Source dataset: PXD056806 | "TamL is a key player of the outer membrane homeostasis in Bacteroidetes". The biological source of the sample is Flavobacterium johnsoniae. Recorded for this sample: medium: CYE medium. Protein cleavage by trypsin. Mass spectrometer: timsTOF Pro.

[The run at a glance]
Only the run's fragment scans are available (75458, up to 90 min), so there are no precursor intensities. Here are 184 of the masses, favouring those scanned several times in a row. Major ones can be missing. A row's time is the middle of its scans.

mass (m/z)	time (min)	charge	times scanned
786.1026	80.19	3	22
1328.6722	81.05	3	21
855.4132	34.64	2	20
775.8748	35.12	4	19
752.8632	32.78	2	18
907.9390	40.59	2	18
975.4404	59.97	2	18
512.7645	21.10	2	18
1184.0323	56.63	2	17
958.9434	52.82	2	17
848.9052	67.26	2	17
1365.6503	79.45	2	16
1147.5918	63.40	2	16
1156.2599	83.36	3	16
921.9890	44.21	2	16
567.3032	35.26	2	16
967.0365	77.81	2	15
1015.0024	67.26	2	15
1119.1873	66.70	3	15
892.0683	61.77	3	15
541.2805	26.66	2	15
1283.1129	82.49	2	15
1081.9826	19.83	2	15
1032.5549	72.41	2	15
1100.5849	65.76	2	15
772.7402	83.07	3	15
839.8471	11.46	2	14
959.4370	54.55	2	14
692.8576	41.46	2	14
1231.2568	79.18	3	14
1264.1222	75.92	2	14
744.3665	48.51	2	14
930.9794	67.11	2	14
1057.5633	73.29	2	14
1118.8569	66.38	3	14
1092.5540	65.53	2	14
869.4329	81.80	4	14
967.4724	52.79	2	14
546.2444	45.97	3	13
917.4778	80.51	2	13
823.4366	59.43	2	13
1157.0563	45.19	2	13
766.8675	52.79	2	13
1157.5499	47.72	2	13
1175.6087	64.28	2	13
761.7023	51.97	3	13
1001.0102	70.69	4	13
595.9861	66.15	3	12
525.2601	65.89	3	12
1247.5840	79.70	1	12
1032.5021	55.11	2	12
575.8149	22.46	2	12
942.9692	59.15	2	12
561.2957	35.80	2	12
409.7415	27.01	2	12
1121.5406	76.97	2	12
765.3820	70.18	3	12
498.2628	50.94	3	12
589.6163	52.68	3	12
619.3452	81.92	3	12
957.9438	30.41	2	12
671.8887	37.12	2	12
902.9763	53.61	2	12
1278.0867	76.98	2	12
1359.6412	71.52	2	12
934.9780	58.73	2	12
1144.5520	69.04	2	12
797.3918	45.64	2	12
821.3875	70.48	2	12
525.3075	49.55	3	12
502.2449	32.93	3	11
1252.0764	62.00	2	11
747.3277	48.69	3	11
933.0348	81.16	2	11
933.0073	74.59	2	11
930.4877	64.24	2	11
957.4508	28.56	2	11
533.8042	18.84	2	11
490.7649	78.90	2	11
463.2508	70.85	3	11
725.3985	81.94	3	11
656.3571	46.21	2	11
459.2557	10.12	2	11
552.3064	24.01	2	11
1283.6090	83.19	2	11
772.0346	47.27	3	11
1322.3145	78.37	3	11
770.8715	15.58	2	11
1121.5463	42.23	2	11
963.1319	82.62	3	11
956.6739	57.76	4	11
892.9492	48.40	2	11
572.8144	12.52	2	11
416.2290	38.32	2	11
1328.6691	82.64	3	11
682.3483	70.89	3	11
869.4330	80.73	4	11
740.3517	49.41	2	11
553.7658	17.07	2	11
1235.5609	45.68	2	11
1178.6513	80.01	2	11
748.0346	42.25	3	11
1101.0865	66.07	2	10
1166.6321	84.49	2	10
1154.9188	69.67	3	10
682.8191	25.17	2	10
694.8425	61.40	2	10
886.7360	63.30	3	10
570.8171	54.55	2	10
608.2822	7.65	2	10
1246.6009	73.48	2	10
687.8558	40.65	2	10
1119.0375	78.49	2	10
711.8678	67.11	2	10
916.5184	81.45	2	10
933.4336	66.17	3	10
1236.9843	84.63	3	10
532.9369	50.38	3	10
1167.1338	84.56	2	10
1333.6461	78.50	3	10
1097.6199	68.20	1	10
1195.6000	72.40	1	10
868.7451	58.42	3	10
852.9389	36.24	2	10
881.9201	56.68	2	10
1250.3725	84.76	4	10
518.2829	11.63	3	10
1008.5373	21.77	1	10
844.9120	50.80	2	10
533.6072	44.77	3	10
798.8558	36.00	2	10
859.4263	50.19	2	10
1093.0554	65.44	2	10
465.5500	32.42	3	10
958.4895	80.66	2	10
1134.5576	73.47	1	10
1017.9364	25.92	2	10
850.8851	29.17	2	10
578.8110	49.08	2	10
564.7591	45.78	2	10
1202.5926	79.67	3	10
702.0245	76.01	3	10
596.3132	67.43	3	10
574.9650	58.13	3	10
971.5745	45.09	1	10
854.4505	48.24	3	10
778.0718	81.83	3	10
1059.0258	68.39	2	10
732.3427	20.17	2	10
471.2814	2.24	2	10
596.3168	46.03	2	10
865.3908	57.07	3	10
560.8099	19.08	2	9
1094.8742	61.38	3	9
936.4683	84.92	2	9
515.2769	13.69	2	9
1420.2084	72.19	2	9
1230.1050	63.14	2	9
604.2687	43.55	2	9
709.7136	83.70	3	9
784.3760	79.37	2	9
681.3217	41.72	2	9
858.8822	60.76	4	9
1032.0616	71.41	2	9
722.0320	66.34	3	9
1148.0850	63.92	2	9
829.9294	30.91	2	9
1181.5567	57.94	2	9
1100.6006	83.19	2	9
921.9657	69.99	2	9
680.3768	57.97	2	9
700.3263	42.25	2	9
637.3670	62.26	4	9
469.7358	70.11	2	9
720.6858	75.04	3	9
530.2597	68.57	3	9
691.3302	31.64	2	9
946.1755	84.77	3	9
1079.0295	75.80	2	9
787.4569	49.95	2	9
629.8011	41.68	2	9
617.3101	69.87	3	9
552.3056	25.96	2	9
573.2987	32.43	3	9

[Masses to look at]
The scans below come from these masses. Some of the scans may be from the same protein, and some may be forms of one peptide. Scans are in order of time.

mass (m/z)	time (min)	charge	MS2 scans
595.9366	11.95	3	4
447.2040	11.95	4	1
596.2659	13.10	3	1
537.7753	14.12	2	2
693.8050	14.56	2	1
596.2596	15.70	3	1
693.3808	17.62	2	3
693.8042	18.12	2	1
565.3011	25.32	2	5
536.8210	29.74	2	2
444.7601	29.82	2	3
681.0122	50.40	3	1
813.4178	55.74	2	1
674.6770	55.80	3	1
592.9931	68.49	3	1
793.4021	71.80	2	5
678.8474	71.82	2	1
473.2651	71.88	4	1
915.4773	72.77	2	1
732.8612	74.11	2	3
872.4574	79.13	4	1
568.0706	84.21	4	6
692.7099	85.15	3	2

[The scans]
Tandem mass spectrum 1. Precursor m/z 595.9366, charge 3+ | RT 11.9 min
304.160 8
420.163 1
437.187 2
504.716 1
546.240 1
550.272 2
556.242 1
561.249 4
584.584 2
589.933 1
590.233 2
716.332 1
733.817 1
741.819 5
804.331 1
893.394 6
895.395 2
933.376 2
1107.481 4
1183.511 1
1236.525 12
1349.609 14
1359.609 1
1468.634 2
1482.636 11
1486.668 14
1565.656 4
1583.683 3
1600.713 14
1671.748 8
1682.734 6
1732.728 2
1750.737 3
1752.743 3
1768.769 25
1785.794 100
Fragment ions: 304.160 = y_2, 504.716 = y_8^2, 1107.481 = y_9, 1236.525 = y_10, 1349.609 = y_11, 1486.668 = y_12, 1600.713 = y_13, 1671.748 = y_14, 437.187 = b_4, 550.272 = b_5, 1482.636 = b_13, 741.819 = b_13^2, 716.332 = y_6-NH3, 1583.683 = y_13-NH3, 420.163 = b_4-NH3, 589.933 = precursor-H2O^3, 893.394 = precursor^2, 1785.794 = precursor
Call: NANHIEVDC[Carbamidomethyl]SARDER (0.99)
Source protein: Type 2A encapsulin shell protein SrpI-like domain-containing protein (SAMN05444388_102184, A0A1M5IPY1)

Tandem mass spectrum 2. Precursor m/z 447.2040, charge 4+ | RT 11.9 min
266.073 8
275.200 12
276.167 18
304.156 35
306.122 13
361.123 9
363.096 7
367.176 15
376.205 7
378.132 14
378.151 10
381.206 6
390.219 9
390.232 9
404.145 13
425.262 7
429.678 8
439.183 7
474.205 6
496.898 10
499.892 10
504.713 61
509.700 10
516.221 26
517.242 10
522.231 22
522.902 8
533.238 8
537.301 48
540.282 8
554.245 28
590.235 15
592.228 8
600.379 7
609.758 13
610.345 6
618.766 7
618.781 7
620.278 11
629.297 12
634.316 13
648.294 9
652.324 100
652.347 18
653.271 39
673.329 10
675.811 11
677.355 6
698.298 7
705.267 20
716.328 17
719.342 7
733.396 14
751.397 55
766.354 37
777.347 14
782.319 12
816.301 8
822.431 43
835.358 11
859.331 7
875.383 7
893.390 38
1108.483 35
Fragment ions: 304.156 = y_2, 367.176 = y_6^2, 893.390 = y_7, 504.713 = y_8^2, 554.245 = y_9^2, 618.766 = y_10^2, 629.297 = y_5-NH3, 716.328 = y_6-NH3, 875.383 = y_7-H2O, 609.758 = y_10-H2O^2, 533.238 = b_5-NH3, 363.096 = int. DC[Carbamidomethyl]S
Call: NANHIEVDC[Carbamidomethyl]SARDER (0.90)
Source protein: Type 2A encapsulin shell protein SrpI-like domain-containing protein (SAMN05444388_102184, A0A1M5IPY1)
Likely also present: AAVDFDKK [z=2] - 390.232 = y_3, 537.301 = y_4, 652.324 = y_5, 751.397 = y_6, 822.431 = y_7

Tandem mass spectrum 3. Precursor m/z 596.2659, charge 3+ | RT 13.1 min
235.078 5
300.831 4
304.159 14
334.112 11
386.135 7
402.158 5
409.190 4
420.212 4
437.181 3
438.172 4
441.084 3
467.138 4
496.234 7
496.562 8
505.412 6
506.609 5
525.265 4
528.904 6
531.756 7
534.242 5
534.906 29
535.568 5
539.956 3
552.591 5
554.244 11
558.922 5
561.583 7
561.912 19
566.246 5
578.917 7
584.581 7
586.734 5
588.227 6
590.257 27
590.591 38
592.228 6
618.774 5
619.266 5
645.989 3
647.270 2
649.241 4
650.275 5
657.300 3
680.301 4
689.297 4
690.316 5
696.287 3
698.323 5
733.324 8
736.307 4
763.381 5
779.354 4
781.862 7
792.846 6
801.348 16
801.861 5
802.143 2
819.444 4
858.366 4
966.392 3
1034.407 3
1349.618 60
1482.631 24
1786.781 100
Relative to scan 1, this peptide measures about 0.99 Da heavier. Recurring here: that scan's y_2 and y_11. Shifted by that mass: that scan's b_4 to 438.172.
Fragment ions: 304.159 = y_2, 554.244 = y_9^2, 618.774 = y_10^2, 1349.618 = y_11, 801.348 = y_13^2, 438.172 = b_4, 680.301 = b_6, 779.354 = b_7, 402.158 = y_3-NH3, 792.846 = y_13-NH3^2, 733.324 = b_13-H2O^2, 590.257 = precursor-H2O^3, 590.591 = precursor-NH3^3, 1786.781 = precursor
Call: NAN[Deamidated]HIEVDC[Carbamidomethyl]SARDER (0.60)
Source protein: Type 2A encapsulin shell protein SrpI-like domain-containing protein (SAMN05444388_102184, A0A1M5IPY1), if the peptide is right

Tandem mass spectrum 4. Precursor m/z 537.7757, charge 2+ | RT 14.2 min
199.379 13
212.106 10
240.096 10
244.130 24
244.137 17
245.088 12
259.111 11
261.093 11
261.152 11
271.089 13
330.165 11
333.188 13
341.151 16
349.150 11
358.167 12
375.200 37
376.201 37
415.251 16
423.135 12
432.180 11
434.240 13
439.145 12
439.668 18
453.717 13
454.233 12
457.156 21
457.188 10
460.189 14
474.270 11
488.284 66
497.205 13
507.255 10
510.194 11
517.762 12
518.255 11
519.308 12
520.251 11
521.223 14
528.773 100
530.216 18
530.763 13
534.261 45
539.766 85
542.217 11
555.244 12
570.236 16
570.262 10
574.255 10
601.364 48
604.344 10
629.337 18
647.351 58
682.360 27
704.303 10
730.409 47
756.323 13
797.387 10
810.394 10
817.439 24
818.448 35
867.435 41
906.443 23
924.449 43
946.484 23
Fragment ions: 261.152 = y_2, 375.200 = y_3, 488.284 = y_4, 601.364 = y_5, 730.409 = y_6, 817.439 = y_7, 946.484 = y_8, 244.130 = y_2-NH3, 358.167 = y_3-NH3, 240.096 = b_2-H2O, 457.156 = b_4-NH3, 570.236 = b_5-NH3, 528.773 = precursor-H2O^2, 330.165 = int. SEL
Call: QESELINNK (0.99)
Source protein: Type 2A encapsulin shell protein SrpI-like domain-containing protein (SAMN05444388_102184, A0A1M5IPY1)

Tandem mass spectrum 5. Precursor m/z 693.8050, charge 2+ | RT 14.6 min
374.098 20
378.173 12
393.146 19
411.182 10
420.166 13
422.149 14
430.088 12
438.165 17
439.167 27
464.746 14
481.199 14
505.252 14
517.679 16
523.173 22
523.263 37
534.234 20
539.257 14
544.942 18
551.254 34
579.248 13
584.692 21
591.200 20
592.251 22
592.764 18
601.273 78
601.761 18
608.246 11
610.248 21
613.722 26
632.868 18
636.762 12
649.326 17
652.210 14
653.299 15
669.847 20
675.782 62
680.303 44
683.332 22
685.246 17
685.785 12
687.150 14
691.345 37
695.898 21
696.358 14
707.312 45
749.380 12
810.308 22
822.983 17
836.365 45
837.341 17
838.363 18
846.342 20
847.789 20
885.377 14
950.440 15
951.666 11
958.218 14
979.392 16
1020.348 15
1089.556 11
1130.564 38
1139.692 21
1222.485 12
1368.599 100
Fragment ions: 608.246 = y_5, 707.312 = y_6, 836.365 = y_7, 601.273 = y_10^2, 438.165 = b_4, 551.254 = b_5, 680.303 = b_6, 592.251 = y_10-H2O^2, 592.764 = y_10-NH3^2, 420.166 = b_4-H2O, 534.234 = b_5-NH3, 523.263 = a_5
Call: NAN[Deamidated]HIEVDC[Carbamidomethyl]SAR (0.55)
Source protein: Type 2A encapsulin shell protein SrpI-like domain-containing protein (SAMN05444388_102184, A0A1M5IPY1), if the peptide is right

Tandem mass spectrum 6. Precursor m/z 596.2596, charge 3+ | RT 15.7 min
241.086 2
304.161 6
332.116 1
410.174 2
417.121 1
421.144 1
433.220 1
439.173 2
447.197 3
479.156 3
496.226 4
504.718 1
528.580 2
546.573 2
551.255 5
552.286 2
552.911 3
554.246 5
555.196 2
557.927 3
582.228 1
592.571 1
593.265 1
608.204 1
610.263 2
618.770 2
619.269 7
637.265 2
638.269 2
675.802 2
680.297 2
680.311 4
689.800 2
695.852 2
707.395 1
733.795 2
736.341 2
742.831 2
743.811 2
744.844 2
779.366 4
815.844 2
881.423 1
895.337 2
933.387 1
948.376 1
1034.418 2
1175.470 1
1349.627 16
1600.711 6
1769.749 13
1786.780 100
Relative to scan 2, the neutral mass is about 0.97 Da heavier. The peaks in common include scan 2's y_2, y_9^2 and y_10^2.
Fragment ions: 304.161 = y_2, 447.197 = y_7^2, 554.246 = y_9^2, 618.770 = y_10^2, 496.226 = y_12^3, 1600.711 = y_13, 551.255 = b_5, 680.297 = b_6, 779.366 = b_7, 421.144 = b_4-NH3, 675.802 = b_12-H2O^2, 733.795 = b_13-NH3^2, 1786.780 = precursor
Call: N[Deamidated]ANHIEVDC[Carbamidomethyl]SARDER (0.70); NAN[Deamidated]HIEVDC[Carbamidomethyl]SARDER (0.15)
The fragments leave the site open.
Source protein: Type 2A encapsulin shell protein SrpI-like domain-containing protein (SAMN05444388_102184, A0A1M5IPY1)

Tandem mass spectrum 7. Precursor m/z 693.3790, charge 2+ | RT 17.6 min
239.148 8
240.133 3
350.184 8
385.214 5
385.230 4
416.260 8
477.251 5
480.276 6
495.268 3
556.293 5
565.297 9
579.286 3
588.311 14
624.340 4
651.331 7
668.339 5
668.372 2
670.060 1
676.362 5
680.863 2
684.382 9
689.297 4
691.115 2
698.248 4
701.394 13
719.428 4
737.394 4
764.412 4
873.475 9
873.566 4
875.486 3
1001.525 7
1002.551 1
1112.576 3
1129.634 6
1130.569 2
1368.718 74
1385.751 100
Fragment ions: 416.260 = y_4, 588.311 = y_6, 701.394 = y_7, 873.475 = y_9, 1001.525 = y_10, 565.297 = y_11^2, 385.214 = b_3, 1112.576 = y_11-NH3, 556.293 = y_11-H2O^2, 239.148 = b_2-H2O, 240.133 = b_2-NH3, 495.268 = b_4-H2O, 668.339 = b_6-NH3, 684.382 = precursor-H2O^2, 1385.751 = precursor
Call: QKQQTALGDVAAR (0.99)
Source protein: Type 2A encapsulin shell protein SrpI-like domain-containing protein (SAMN05444388_102184, A0A1M5IPY1)

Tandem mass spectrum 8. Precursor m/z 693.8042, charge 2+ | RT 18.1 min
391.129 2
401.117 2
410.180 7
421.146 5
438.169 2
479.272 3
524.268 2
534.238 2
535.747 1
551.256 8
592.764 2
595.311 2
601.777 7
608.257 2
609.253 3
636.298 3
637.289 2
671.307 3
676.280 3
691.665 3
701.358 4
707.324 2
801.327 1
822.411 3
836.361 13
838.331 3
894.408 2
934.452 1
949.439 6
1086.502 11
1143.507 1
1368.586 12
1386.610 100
Fragment ions: 608.257 = y_5, 707.324 = y_6, 836.361 = y_7, 949.439 = y_8, 1086.502 = y_9, 636.298 = y_11^2, 438.169 = b_4, 551.256 = b_5, 894.408 = b_8, 421.146 = b_4-NH3, 534.238 = b_5-NH3, 410.180 = a_4, 1386.610 = precursor
Call: N[Deamidated]ANHIEVDC[Carbamidomethyl]SAR (0.80); NAN[Deamidated]HIEVDC[Carbamidomethyl]SAR (0.15)
The fragments leave the site open.
Source protein: Type 2A encapsulin shell protein SrpI-like domain-containing protein (SAMN05444388_102184, A0A1M5IPY1)

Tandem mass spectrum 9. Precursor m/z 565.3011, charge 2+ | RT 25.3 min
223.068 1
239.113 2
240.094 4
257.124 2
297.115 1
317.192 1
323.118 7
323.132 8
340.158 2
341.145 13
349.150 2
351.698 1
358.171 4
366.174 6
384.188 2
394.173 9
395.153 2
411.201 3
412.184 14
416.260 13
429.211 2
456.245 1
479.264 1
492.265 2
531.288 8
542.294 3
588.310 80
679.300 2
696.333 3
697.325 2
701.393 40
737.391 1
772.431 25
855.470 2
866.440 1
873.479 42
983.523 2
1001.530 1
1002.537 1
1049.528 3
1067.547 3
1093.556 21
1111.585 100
Relative to scan 7, this peptide measures about 256.16 Da lighter. Recurring here: scan 7's y_4, y_6, y_7, y_9 and y_10.
Fragment ions: 317.192 = y_3, 416.260 = y_4, 531.288 = y_5, 588.310 = y_6, 701.393 = y_7, 772.431 = y_8, 873.479 = y_9, 1001.530 = y_10, 257.124 = b_2, 358.171 = b_3, 429.211 = b_4, 542.294 = b_5, 855.470 = y_9-H2O, 983.523 = y_10-H2O, 492.265 = y_10-H2O^2, 239.113 = b_2-H2O, 340.158 = b_3-H2O, 341.145 = b_3-NH3, 411.201 = b_4-H2O, 412.184 = b_4-NH3, 696.333 = b_7-H2O, 866.440 = b_9-H2O, 1002.537 = y_10 isotope
Call: QQTALGDVAAR (0.99)
Source protein: Type 2A encapsulin shell protein SrpI-like domain-containing protein (SAMN05444388_102184, A0A1M5IPY1)

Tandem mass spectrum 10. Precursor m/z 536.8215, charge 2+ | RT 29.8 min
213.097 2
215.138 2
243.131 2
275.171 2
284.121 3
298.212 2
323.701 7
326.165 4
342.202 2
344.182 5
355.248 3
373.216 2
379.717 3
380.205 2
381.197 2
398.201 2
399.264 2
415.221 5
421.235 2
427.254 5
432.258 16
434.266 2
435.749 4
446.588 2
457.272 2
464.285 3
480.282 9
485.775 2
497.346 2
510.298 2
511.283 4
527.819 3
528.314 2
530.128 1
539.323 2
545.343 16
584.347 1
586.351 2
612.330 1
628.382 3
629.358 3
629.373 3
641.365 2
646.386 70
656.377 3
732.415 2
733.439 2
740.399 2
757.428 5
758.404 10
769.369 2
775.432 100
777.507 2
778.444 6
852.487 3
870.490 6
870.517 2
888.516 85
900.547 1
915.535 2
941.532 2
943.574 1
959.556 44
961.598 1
Fragment ions: 432.258 = y_3, 545.343 = y_4, 646.386 = y_5, 323.701 = y_5^2, 775.432 = y_6, 888.516 = y_7, 959.556 = y_8, 480.282 = y_8^2, 298.212 = b_3, 427.254 = b_4, 628.382 = y_5-H2O, 629.358 = y_5-NH3, 757.428 = y_6-H2O, 758.404 = y_6-NH3, 870.517 = y_7-H2O, 941.532 = y_8-H2O, 510.298 = b_5-H2O, 399.264 = a_4, 527.819 = precursor-H2O^2, 528.314 = precursor-NH3^2, 215.138 = int. TI, 344.182 = int. IET, 415.221 = int. AIET
Call: LAIETIKER (0.99)
Source protein: Type 2A encapsulin shell protein SrpI-like domain-containing protein (SAMN05444388_102184, A0A1M5IPY1)

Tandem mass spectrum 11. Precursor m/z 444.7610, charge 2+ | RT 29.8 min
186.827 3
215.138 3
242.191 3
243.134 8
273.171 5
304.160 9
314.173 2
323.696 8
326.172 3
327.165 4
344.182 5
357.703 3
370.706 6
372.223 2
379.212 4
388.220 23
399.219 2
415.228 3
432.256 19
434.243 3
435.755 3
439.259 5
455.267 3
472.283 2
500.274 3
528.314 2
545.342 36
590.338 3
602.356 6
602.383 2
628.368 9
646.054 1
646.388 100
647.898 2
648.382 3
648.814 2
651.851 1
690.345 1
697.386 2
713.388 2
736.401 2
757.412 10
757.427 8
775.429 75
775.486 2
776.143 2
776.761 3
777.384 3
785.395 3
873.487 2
Relative to scan 10, the neutral mass is about 184.12 Da lighter. Shared peaks include that scan's y_3, y_4, y_5, y_5^2 and y_6. Shifted by that mass, divided by the ion's charge: that scan's b_4 to 243.134 (b_2 here), y_8^2 to 388.220 (y_6^2 here).
Fragment ions: 304.160 = y_2, 432.256 = y_3, 545.342 = y_4, 273.171 = y_4^2, 646.388 = y_5, 323.696 = y_5^2, 775.429 = y_6, 388.220 = y_6^2, 243.134 = b_2, 344.182 = b_3, 357.703 = b_6^2, 415.228 = y_3-NH3, 528.314 = y_4-NH3, 628.368 = y_5-H2O, 757.427 = y_6-H2O, 379.212 = y_6-H2O^2, 326.172 = b_3-H2O, 439.259 = b_4-H2O, 697.386 = b_6-NH3, 215.138 = a_2, 435.755 = precursor-H2O^2
Call: IETIKER (0.99)
Source protein: Type 2A encapsulin shell protein SrpI-like domain-containing protein (SAMN05444388_102184, A0A1M5IPY1)

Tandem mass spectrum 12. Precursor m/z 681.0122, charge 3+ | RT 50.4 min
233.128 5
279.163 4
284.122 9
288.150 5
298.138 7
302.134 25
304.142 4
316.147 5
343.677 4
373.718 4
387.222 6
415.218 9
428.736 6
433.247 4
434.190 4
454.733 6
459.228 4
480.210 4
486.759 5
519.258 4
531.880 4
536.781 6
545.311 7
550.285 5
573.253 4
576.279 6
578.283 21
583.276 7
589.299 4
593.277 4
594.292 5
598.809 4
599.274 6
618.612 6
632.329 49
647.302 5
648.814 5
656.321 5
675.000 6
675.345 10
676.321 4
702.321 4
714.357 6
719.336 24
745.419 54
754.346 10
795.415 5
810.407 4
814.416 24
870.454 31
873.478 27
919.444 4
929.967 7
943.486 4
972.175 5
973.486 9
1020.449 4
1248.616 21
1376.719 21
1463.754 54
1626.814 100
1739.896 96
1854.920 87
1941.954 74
Fragment ions: 545.311 = y_4, 632.329 = y_5, 745.419 = y_6, 873.478 = y_7, 1248.616 = y_10, 1376.719 = y_11, 1463.754 = y_12, 1626.814 = y_13, 1739.896 = y_14, 870.454 = y_14^2, 1854.920 = y_15, 1941.954 = y_16, 302.134 = b_3, 415.218 = b_4, 578.283 = b_5, 648.814 = b_11^2, 919.444 = y_15-NH3^2, 284.122 = b_3-H2O, 647.302 = b_6-H2O, 387.222 = a_4, 550.285 = a_5, 675.000 = precursor-H2O^3, 675.345 = precursor-NH3^3
Call: VSDLYSKPYN[Deamidated]QISEQLR (0.95)
Source protein: Type 2A encapsulin shell protein SrpI-like domain-containing protein (SAMN05444388_102184, A0A1M5IPY1)

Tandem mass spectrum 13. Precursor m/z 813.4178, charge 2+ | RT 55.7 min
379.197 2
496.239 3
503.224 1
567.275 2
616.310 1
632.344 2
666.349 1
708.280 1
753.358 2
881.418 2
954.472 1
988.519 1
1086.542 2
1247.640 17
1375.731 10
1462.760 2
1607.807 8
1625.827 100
Fragment ions: 632.344 = y_5, 1247.640 = y_10, 1375.731 = y_11, 1462.760 = y_12, 379.197 = b_3, 753.358 = b_6, 881.418 = b_7, 567.275 = y_9-NH3^2, 1625.827 = precursor, 503.224 = int. PYNQ, 616.310 = int. PYNQI
Call: YSKPYNQISEQLR (0.99)
Source protein: Type 2A encapsulin shell protein SrpI-like domain-containing protein (SAMN05444388_102184, A0A1M5IPY1)

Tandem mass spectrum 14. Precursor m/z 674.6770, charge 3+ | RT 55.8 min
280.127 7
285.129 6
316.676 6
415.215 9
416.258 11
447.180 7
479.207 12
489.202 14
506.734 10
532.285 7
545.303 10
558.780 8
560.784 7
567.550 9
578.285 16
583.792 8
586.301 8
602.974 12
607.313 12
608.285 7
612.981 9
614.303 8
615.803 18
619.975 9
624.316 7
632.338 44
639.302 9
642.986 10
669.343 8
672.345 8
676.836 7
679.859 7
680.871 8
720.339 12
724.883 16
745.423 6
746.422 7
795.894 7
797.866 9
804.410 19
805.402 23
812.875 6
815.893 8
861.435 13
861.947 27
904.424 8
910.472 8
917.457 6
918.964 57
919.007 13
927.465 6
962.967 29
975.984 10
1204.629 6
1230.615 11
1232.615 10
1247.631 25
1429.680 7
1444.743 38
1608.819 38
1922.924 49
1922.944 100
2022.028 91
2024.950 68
Against scan 12, the neutral mass is about 19.01 Da lighter. Recurring here: scan 12's b_4, b_5, y_4, y_5 and y_6. Shifted by that mass, divided by the ion's charge: scan 12's b_11^2 to 639.302, y_12 to 1444.743, y_16 to 1922.944.
Fragment ions: 416.258 = y_3, 545.303 = y_4, 632.338 = y_5, 316.676 = y_5^2, 745.423 = y_6, 1247.631 = y_10, 624.316 = y_10^2, 1444.743 = y_12, 804.410 = y_13^2, 1922.944 = y_16, 415.215 = b_4, 578.285 = b_5, 639.302 = b_11^2, 1230.615 = y_10-NH3, 615.803 = y_10-NH3^2, 679.859 = y_11-NH3^2, 795.894 = y_13-NH3^2, 2022.028 = precursor, 479.207 = int. SDLY
Call: VSDLYS[Dehydrated]KPYNQISEQLR (0.85)
Source protein: Type 2A encapsulin shell protein SrpI-like domain-containing protein (SAMN05444388_102184, A0A1M5IPY1)

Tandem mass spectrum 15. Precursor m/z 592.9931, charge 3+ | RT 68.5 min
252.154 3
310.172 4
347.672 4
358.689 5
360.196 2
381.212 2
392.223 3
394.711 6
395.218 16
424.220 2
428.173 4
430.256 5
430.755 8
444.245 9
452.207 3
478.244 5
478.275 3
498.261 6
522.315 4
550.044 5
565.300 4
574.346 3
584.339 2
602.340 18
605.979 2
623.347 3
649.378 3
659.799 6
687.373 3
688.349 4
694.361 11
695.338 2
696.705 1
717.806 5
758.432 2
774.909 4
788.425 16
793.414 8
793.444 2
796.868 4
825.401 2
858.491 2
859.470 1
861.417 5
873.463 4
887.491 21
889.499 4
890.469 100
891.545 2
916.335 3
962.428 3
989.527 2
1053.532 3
Fragment ions: 478.275 = y_4, 565.300 = y_5, 694.361 = y_6, 793.414 = y_7, 890.469 = y_8, 989.527 = y_9, 602.340 = b_5, 788.425 = b_6, 394.711 = b_6^2, 887.491 = b_7, 444.245 = b_7^2, 873.463 = y_8-NH3, 584.339 = b_5-H2O, 574.346 = a_5
Call: THLLHWVPVESGVFR (0.99)
Source protein: Type 2A encapsulin shell protein SrpI-like domain-containing protein (SAMN05444388_102184, A0A1M5IPY1)

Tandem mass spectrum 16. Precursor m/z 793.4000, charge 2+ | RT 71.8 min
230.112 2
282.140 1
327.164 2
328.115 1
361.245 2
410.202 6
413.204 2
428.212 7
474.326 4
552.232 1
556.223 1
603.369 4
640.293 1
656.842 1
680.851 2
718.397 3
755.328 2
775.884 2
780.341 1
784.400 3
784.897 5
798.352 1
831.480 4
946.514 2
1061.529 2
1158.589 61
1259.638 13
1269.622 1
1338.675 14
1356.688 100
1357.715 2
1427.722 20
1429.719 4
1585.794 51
Fragment ions: 361.245 = y_3, 474.326 = y_4, 603.369 = y_5, 718.397 = y_6, 831.480 = y_7, 946.514 = y_8, 1061.529 = y_9, 1158.589 = y_10, 1259.638 = y_11, 1356.688 = y_12, 1427.722 = y_13, 230.112 = b_3, 327.164 = b_4, 428.212 = b_5, 640.293 = b_7, 755.328 = b_8, 1338.675 = y_12-H2O, 410.202 = b_5-H2O, 784.400 = precursor-H2O^2, 784.897 = precursor-NH3^2, 1585.794 = precursor, 328.115 = int. PDD, 556.223 = int. PDDLD
Call: TGAPTPDDLDELLTK (0.99)
Source protein: Type 2A encapsulin shell protein SrpI-like domain-containing protein (SAMN05444388_102184, A0A1M5IPY1)

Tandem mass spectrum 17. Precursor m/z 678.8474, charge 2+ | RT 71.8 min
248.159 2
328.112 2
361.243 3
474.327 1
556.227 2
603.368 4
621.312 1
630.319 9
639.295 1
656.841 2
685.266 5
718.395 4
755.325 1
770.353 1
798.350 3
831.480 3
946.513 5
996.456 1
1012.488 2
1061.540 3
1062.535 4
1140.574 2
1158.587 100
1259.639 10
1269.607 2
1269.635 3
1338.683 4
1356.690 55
Relative to scan 16, the neutral mass is about 229.11 Da lighter. The peaks in common include that scan's y_4, y_5, y_6, y_7, y_8, y_9, y_10 and y_11.
Fragment ions: 248.159 = y_2, 361.243 = y_3, 474.327 = y_4, 603.368 = y_5, 718.395 = y_6, 831.480 = y_7, 946.513 = y_8, 1061.540 = y_9, 1158.587 = y_10, 1259.639 = y_11, 630.319 = y_11^2, 639.295 = b_6, 996.456 = b_9, 1140.574 = y_10-H2O, 621.312 = y_11-H2O^2, 1356.690 = precursor, 328.112 = int. PDD, 556.227 = int. PDDLD, 685.266 = int. PDDLDE, 1062.535 = y_9 isotope
Call: PTPDDLDELLTK (0.99)
Source protein: Type 2A encapsulin shell protein SrpI-like domain-containing protein (SAMN05444388_102184, A0A1M5IPY1)

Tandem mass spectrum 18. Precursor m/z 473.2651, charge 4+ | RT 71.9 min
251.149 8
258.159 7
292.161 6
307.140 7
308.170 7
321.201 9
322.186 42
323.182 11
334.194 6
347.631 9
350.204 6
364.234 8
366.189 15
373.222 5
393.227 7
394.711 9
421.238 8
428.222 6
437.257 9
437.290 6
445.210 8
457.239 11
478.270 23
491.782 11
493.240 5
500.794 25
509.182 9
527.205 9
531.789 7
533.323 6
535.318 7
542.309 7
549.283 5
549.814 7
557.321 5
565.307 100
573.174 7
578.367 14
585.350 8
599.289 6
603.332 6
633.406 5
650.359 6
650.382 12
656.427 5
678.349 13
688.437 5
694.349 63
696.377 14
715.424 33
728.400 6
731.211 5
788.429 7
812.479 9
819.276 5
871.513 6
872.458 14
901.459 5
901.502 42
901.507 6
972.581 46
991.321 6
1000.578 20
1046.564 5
Against scan 15, the neutral mass is about 113.07 Da heavier. Recurring here: that scan's y_4, y_5 and y_6. Moved by the same mass, divided by the ion's charge: that scan's b_5 to 715.424 (b_6 here), b_6 to 901.502 (b_7 here), b_7 to 1000.578 (b_8 here), b_7^2 to 500.794 (b_8^2 here).
Fragment ions: 322.186 = y_2, 478.270 = y_4, 565.307 = y_5, 694.349 = y_6, 578.367 = b_5, 715.424 = b_6, 901.502 = b_7, 1000.578 = b_8, 500.794 = b_8^2, 334.194 = b_8^3, 872.458 = y_8-H2O, 491.782 = b_8-H2O^2, 972.581 = a_8, 251.149 = int. HL, 364.234 = int. HLL
Call: LTHLLHWVPVESGVFR (0.99)
Source protein: Type 2A encapsulin shell protein SrpI-like domain-containing protein (SAMN05444388_102184, A0A1M5IPY1)

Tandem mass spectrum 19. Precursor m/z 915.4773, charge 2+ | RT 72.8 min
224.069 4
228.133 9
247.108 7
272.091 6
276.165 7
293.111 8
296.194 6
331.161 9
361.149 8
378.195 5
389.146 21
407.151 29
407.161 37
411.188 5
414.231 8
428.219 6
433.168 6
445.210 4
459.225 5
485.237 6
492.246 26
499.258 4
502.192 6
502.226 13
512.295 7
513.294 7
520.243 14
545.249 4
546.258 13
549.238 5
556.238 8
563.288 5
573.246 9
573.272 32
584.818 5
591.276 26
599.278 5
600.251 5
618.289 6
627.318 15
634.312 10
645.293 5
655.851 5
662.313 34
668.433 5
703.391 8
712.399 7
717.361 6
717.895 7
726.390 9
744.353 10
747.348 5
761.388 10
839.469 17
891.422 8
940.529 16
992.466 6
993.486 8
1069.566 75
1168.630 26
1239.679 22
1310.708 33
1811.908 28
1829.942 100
Fragment ions: 276.165 = y_2, 512.295 = y_4, 627.318 = y_5, 726.390 = y_6, 839.469 = y_7, 940.529 = y_8, 1069.566 = y_9, 1168.630 = y_10, 584.818 = y_10^2, 1239.679 = y_11, 1310.708 = y_12, 655.851 = y_12^2, 712.399 = y_13^2, 293.111 = b_2, 407.161 = b_3, 520.243 = b_4, 591.276 = b_5, 662.313 = b_6, 761.388 = b_7, 703.391 = y_13-H2O^2, 389.146 = b_3-H2O, 502.226 = b_4-H2O, 573.272 = b_5-H2O, 645.293 = b_6-NH3, 744.353 = b_7-NH3, 492.246 = a_4, 1829.942 = precursor, 228.133 = int. NL
Call: EYNLAAVQ[Deamidated]TIVDVHTR (0.99)
Source protein: Type 2A encapsulin shell protein SrpI-like domain-containing protein (SAMN05444388_102184, A0A1M5IPY1)

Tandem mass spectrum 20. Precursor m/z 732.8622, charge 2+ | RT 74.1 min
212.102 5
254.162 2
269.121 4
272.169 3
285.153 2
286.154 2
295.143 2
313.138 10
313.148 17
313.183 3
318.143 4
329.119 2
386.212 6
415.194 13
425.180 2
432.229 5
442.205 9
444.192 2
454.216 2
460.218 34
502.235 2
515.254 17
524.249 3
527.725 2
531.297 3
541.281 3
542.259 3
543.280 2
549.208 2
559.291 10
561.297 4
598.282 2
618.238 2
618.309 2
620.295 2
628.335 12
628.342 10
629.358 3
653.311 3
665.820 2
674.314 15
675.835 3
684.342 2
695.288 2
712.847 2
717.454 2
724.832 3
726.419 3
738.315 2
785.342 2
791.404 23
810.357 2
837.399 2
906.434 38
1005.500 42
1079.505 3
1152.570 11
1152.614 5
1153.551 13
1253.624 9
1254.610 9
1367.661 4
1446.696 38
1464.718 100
Fragment ions: 272.169 = y_2, 386.212 = y_3, 515.254 = y_4, 628.342 = y_5, 791.404 = y_6, 906.434 = y_7, 1005.500 = y_8, 1152.570 = y_9, 1253.624 = y_10, 1367.661 = y_11, 684.342 = y_11^2, 212.102 = b_2, 313.148 = b_3, 460.218 = b_4, 559.291 = b_5, 674.314 = b_6, 1079.505 = b_9, 254.162 = y_2-H2O, 618.309 = y_10-H2O^2, 295.143 = b_3-H2O, 442.205 = b_4-H2O, 541.281 = b_5-H2O, 542.259 = b_5-NH3, 285.153 = a_3, 1464.718 = precursor
Call: PNTFVDYIENPR (0.99)
Source protein: Type 2A encapsulin shell protein SrpI-like domain-containing protein (SAMN05444388_102184, A0A1M5IPY1)

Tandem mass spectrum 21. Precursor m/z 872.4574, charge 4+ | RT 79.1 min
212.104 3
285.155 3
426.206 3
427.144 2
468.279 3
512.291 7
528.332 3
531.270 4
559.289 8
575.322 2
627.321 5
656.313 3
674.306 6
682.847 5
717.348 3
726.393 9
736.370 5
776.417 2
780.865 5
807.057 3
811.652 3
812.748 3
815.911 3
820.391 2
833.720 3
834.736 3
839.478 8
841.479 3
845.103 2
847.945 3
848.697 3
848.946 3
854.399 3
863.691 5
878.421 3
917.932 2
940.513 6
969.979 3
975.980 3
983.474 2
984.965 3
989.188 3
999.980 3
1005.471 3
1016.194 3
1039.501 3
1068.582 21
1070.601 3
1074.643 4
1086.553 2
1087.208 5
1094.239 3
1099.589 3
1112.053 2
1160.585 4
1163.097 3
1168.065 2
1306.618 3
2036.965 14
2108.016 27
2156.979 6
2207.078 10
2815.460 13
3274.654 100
Compared with scan 19, this peptide measures about 1656.86 Da heavier. Shared peaks include scan 19's y_4, y_5, y_6, y_7 and y_8.
Fragment ions: 512.291 = y_4, 627.321 = y_5, 726.393 = y_6, 839.478 = y_7, 940.513 = y_8, 1068.582 = y_9, 1163.097 = y_20^2, 2815.460 = y_24, 3274.654 = y_28, 975.980 = b_16^2, 1160.585 = b_20^2, 575.322 = y_10-H2O^2, 212.104 = int. PN, 559.289 = int. PNTFV
Call: VLPNTFVDYIENPREYNLAAVQTIVDVHTR (0.90)
Source protein: Type 2A encapsulin shell protein SrpI-like domain-containing protein (SAMN05444388_102184, A0A1M5IPY1)

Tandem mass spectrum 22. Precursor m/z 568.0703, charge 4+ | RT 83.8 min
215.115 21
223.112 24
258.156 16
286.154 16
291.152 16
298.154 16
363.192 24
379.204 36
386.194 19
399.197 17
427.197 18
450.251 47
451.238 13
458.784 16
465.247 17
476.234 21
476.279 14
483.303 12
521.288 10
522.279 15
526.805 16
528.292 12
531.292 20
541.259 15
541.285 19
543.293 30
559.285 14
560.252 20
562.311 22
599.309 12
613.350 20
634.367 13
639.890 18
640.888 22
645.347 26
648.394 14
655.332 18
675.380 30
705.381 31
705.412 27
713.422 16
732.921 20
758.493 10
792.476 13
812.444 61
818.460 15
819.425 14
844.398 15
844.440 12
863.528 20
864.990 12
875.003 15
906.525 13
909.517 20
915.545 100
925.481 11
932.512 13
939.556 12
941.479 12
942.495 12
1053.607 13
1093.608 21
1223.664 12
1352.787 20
Fragment ions: 379.204 = y_3, 450.251 = y_4, 521.288 = y_5, 634.367 = y_6, 705.412 = y_7, 915.545 = y_9, 526.805 = y_10^2, 639.890 = y_12^2, 713.422 = y_13^2, 286.154 = b_2, 543.293 = b_4, 844.440 = b_7, 818.460 = b_14^2, 875.003 = b_15^2, 215.115 = y_2-NH3, 258.156 = a_2
Call: VWKEPGFFLLHPLAIAAFGR (0.99)
Source protein: Type 2A encapsulin shell protein SrpI-like domain-containing protein (SAMN05444388_102184, A0A1M5IPY1)

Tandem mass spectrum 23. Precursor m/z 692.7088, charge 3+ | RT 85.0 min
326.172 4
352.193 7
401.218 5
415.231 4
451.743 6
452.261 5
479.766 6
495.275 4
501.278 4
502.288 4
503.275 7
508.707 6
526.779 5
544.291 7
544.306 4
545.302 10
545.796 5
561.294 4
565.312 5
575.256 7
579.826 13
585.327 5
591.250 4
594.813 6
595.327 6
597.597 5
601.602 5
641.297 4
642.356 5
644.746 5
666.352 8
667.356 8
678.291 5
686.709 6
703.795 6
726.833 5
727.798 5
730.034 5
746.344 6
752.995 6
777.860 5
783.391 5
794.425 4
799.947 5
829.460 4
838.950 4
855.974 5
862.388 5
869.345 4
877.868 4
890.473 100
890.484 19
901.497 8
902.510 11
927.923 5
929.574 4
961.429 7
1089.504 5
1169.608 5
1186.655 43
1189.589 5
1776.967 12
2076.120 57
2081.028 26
Compared with scan 18, the neutral mass is about 186.07 Da heavier. Shared peaks include scan 18's y_5. Moved by the same mass: scan 18's b_6 to 901.497 (b_7 here), b_8 to 1186.655 (b_9 here).
Fragment ions: 565.312 = y_5, 890.473 = y_8, 495.275 = y_9^2, 1776.967 = y_15, 401.218 = b_3, 901.497 = b_7, 544.291 = b_8^2, 1186.655 = b_9, 642.356 = b_10^2, 829.460 = y_14-H2O^2, 686.709 = precursor-H2O^3, 2076.120 = precursor, 326.172 = int. PVE
Call: WLTHLLHWVPVESGVFR (0.90)
Source protein: Type 2A encapsulin shell protein SrpI-like domain-containing protein (SAMN05444388_102184, A0A1M5IPY1)

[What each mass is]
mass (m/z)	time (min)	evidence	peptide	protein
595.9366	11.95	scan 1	NANHIEVDC[Carbamidomethyl]SARDER	Type 2A encapsulin shell protein SrpI-like domain-containing protein (A0A1M5IPY1)
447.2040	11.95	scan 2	NANHIEVDC[Carbamidomethyl]SARDER	Type 2A encapsulin shell protein SrpI-like domain-containing protein (A0A1M5IPY1)
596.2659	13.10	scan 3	NAN[Deamidated]HIEVDC[Carbamidomethyl]SARDER (uncertain)	Type 2A encapsulin shell protein SrpI-like domain-containing protein (A0A1M5IPY1), if the peptide is right
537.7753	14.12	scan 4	QESELINNK	Type 2A encapsulin shell protein SrpI-like domain-containing protein (A0A1M5IPY1)
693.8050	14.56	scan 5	NAN[Deamidated]HIEVDC[Carbamidomethyl]SAR (uncertain)	Type 2A encapsulin shell protein SrpI-like domain-containing protein (A0A1M5IPY1), if the peptide is right
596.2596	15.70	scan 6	N[Deamidated]ANHIEVDC[Carbamidomethyl]SARDER (site uncertain)	Type 2A encapsulin shell protein SrpI-like domain-containing protein (A0A1M5IPY1)
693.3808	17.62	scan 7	QKQQTALGDVAAR	Type 2A encapsulin shell protein SrpI-like domain-containing protein (A0A1M5IPY1)
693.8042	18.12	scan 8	N[Deamidated]ANHIEVDC[Carbamidomethyl]SAR (site uncertain)	Type 2A encapsulin shell protein SrpI-like domain-containing protein (A0A1M5IPY1)
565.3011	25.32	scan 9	QQTALGDVAAR	Type 2A encapsulin shell protein SrpI-like domain-containing protein (A0A1M5IPY1)
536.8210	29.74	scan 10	LAIETIKER	Type 2A encapsulin shell protein SrpI-like domain-containing protein (A0A1M5IPY1)
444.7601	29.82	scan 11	IETIKER	Type 2A encapsulin shell protein SrpI-like domain-containing protein (A0A1M5IPY1)
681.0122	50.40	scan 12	VSDLYSKPYN[Deamidated]QISEQLR	Type 2A encapsulin shell protein SrpI-like domain-containing protein (A0A1M5IPY1)
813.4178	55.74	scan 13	YSKPYNQISEQLR	Type 2A encapsulin shell protein SrpI-like domain-containing protein (A0A1M5IPY1)
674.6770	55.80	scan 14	VSDLYS[Dehydrated]KPYNQISEQLR	Type 2A encapsulin shell protein SrpI-like domain-containing protein (A0A1M5IPY1)
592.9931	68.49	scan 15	THLLHWVPVESGVFR	Type 2A encapsulin shell protein SrpI-like domain-containing protein (A0A1M5IPY1)
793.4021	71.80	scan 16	TGAPTPDDLDELLTK	Type 2A encapsulin shell protein SrpI-like domain-containing protein (A0A1M5IPY1)
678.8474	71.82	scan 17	PTPDDLDELLTK	Type 2A encapsulin shell protein SrpI-like domain-containing protein (A0A1M5IPY1)
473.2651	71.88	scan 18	LTHLLHWVPVESGVFR	Type 2A encapsulin shell protein SrpI-like domain-containing protein (A0A1M5IPY1)
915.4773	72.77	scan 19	EYNLAAVQ[Deamidated]TIVDVHTR	Type 2A encapsulin shell protein SrpI-like domain-containing protein (A0A1M5IPY1)
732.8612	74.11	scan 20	PNTFVDYIENPR	Type 2A encapsulin shell protein SrpI-like domain-containing protein (A0A1M5IPY1)
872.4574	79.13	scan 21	VLPNTFVDYIENPREYNLAAVQTIVDVHTR	Type 2A encapsulin shell protein SrpI-like domain-containing protein (A0A1M5IPY1)
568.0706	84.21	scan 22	VWKEPGFFLLHPLAIAAFGR	Type 2A encapsulin shell protein SrpI-like domain-containing protein (A0A1M5IPY1)
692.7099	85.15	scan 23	WLTHLLHWVPVESGVFR	Type 2A encapsulin shell protein SrpI-like domain-containing protein (A0A1M5IPY1)

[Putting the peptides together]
- Scans 1, 2, 4, 6, 7, 8, 9, 10, 11, 12, 13, 14, 15, 16, 17, 18, 19, 20, 21, 22 and 23: 18 peptides of Type 2A encapsulin shell protein SrpI-like domain-containing protein (SAMN05444388_102184, A0A1M5IPY1). These scans cover residues 5-17, 36-52, 58-137 and 155-189 of its 306 residues. Scans 3 and 5 may belong here too.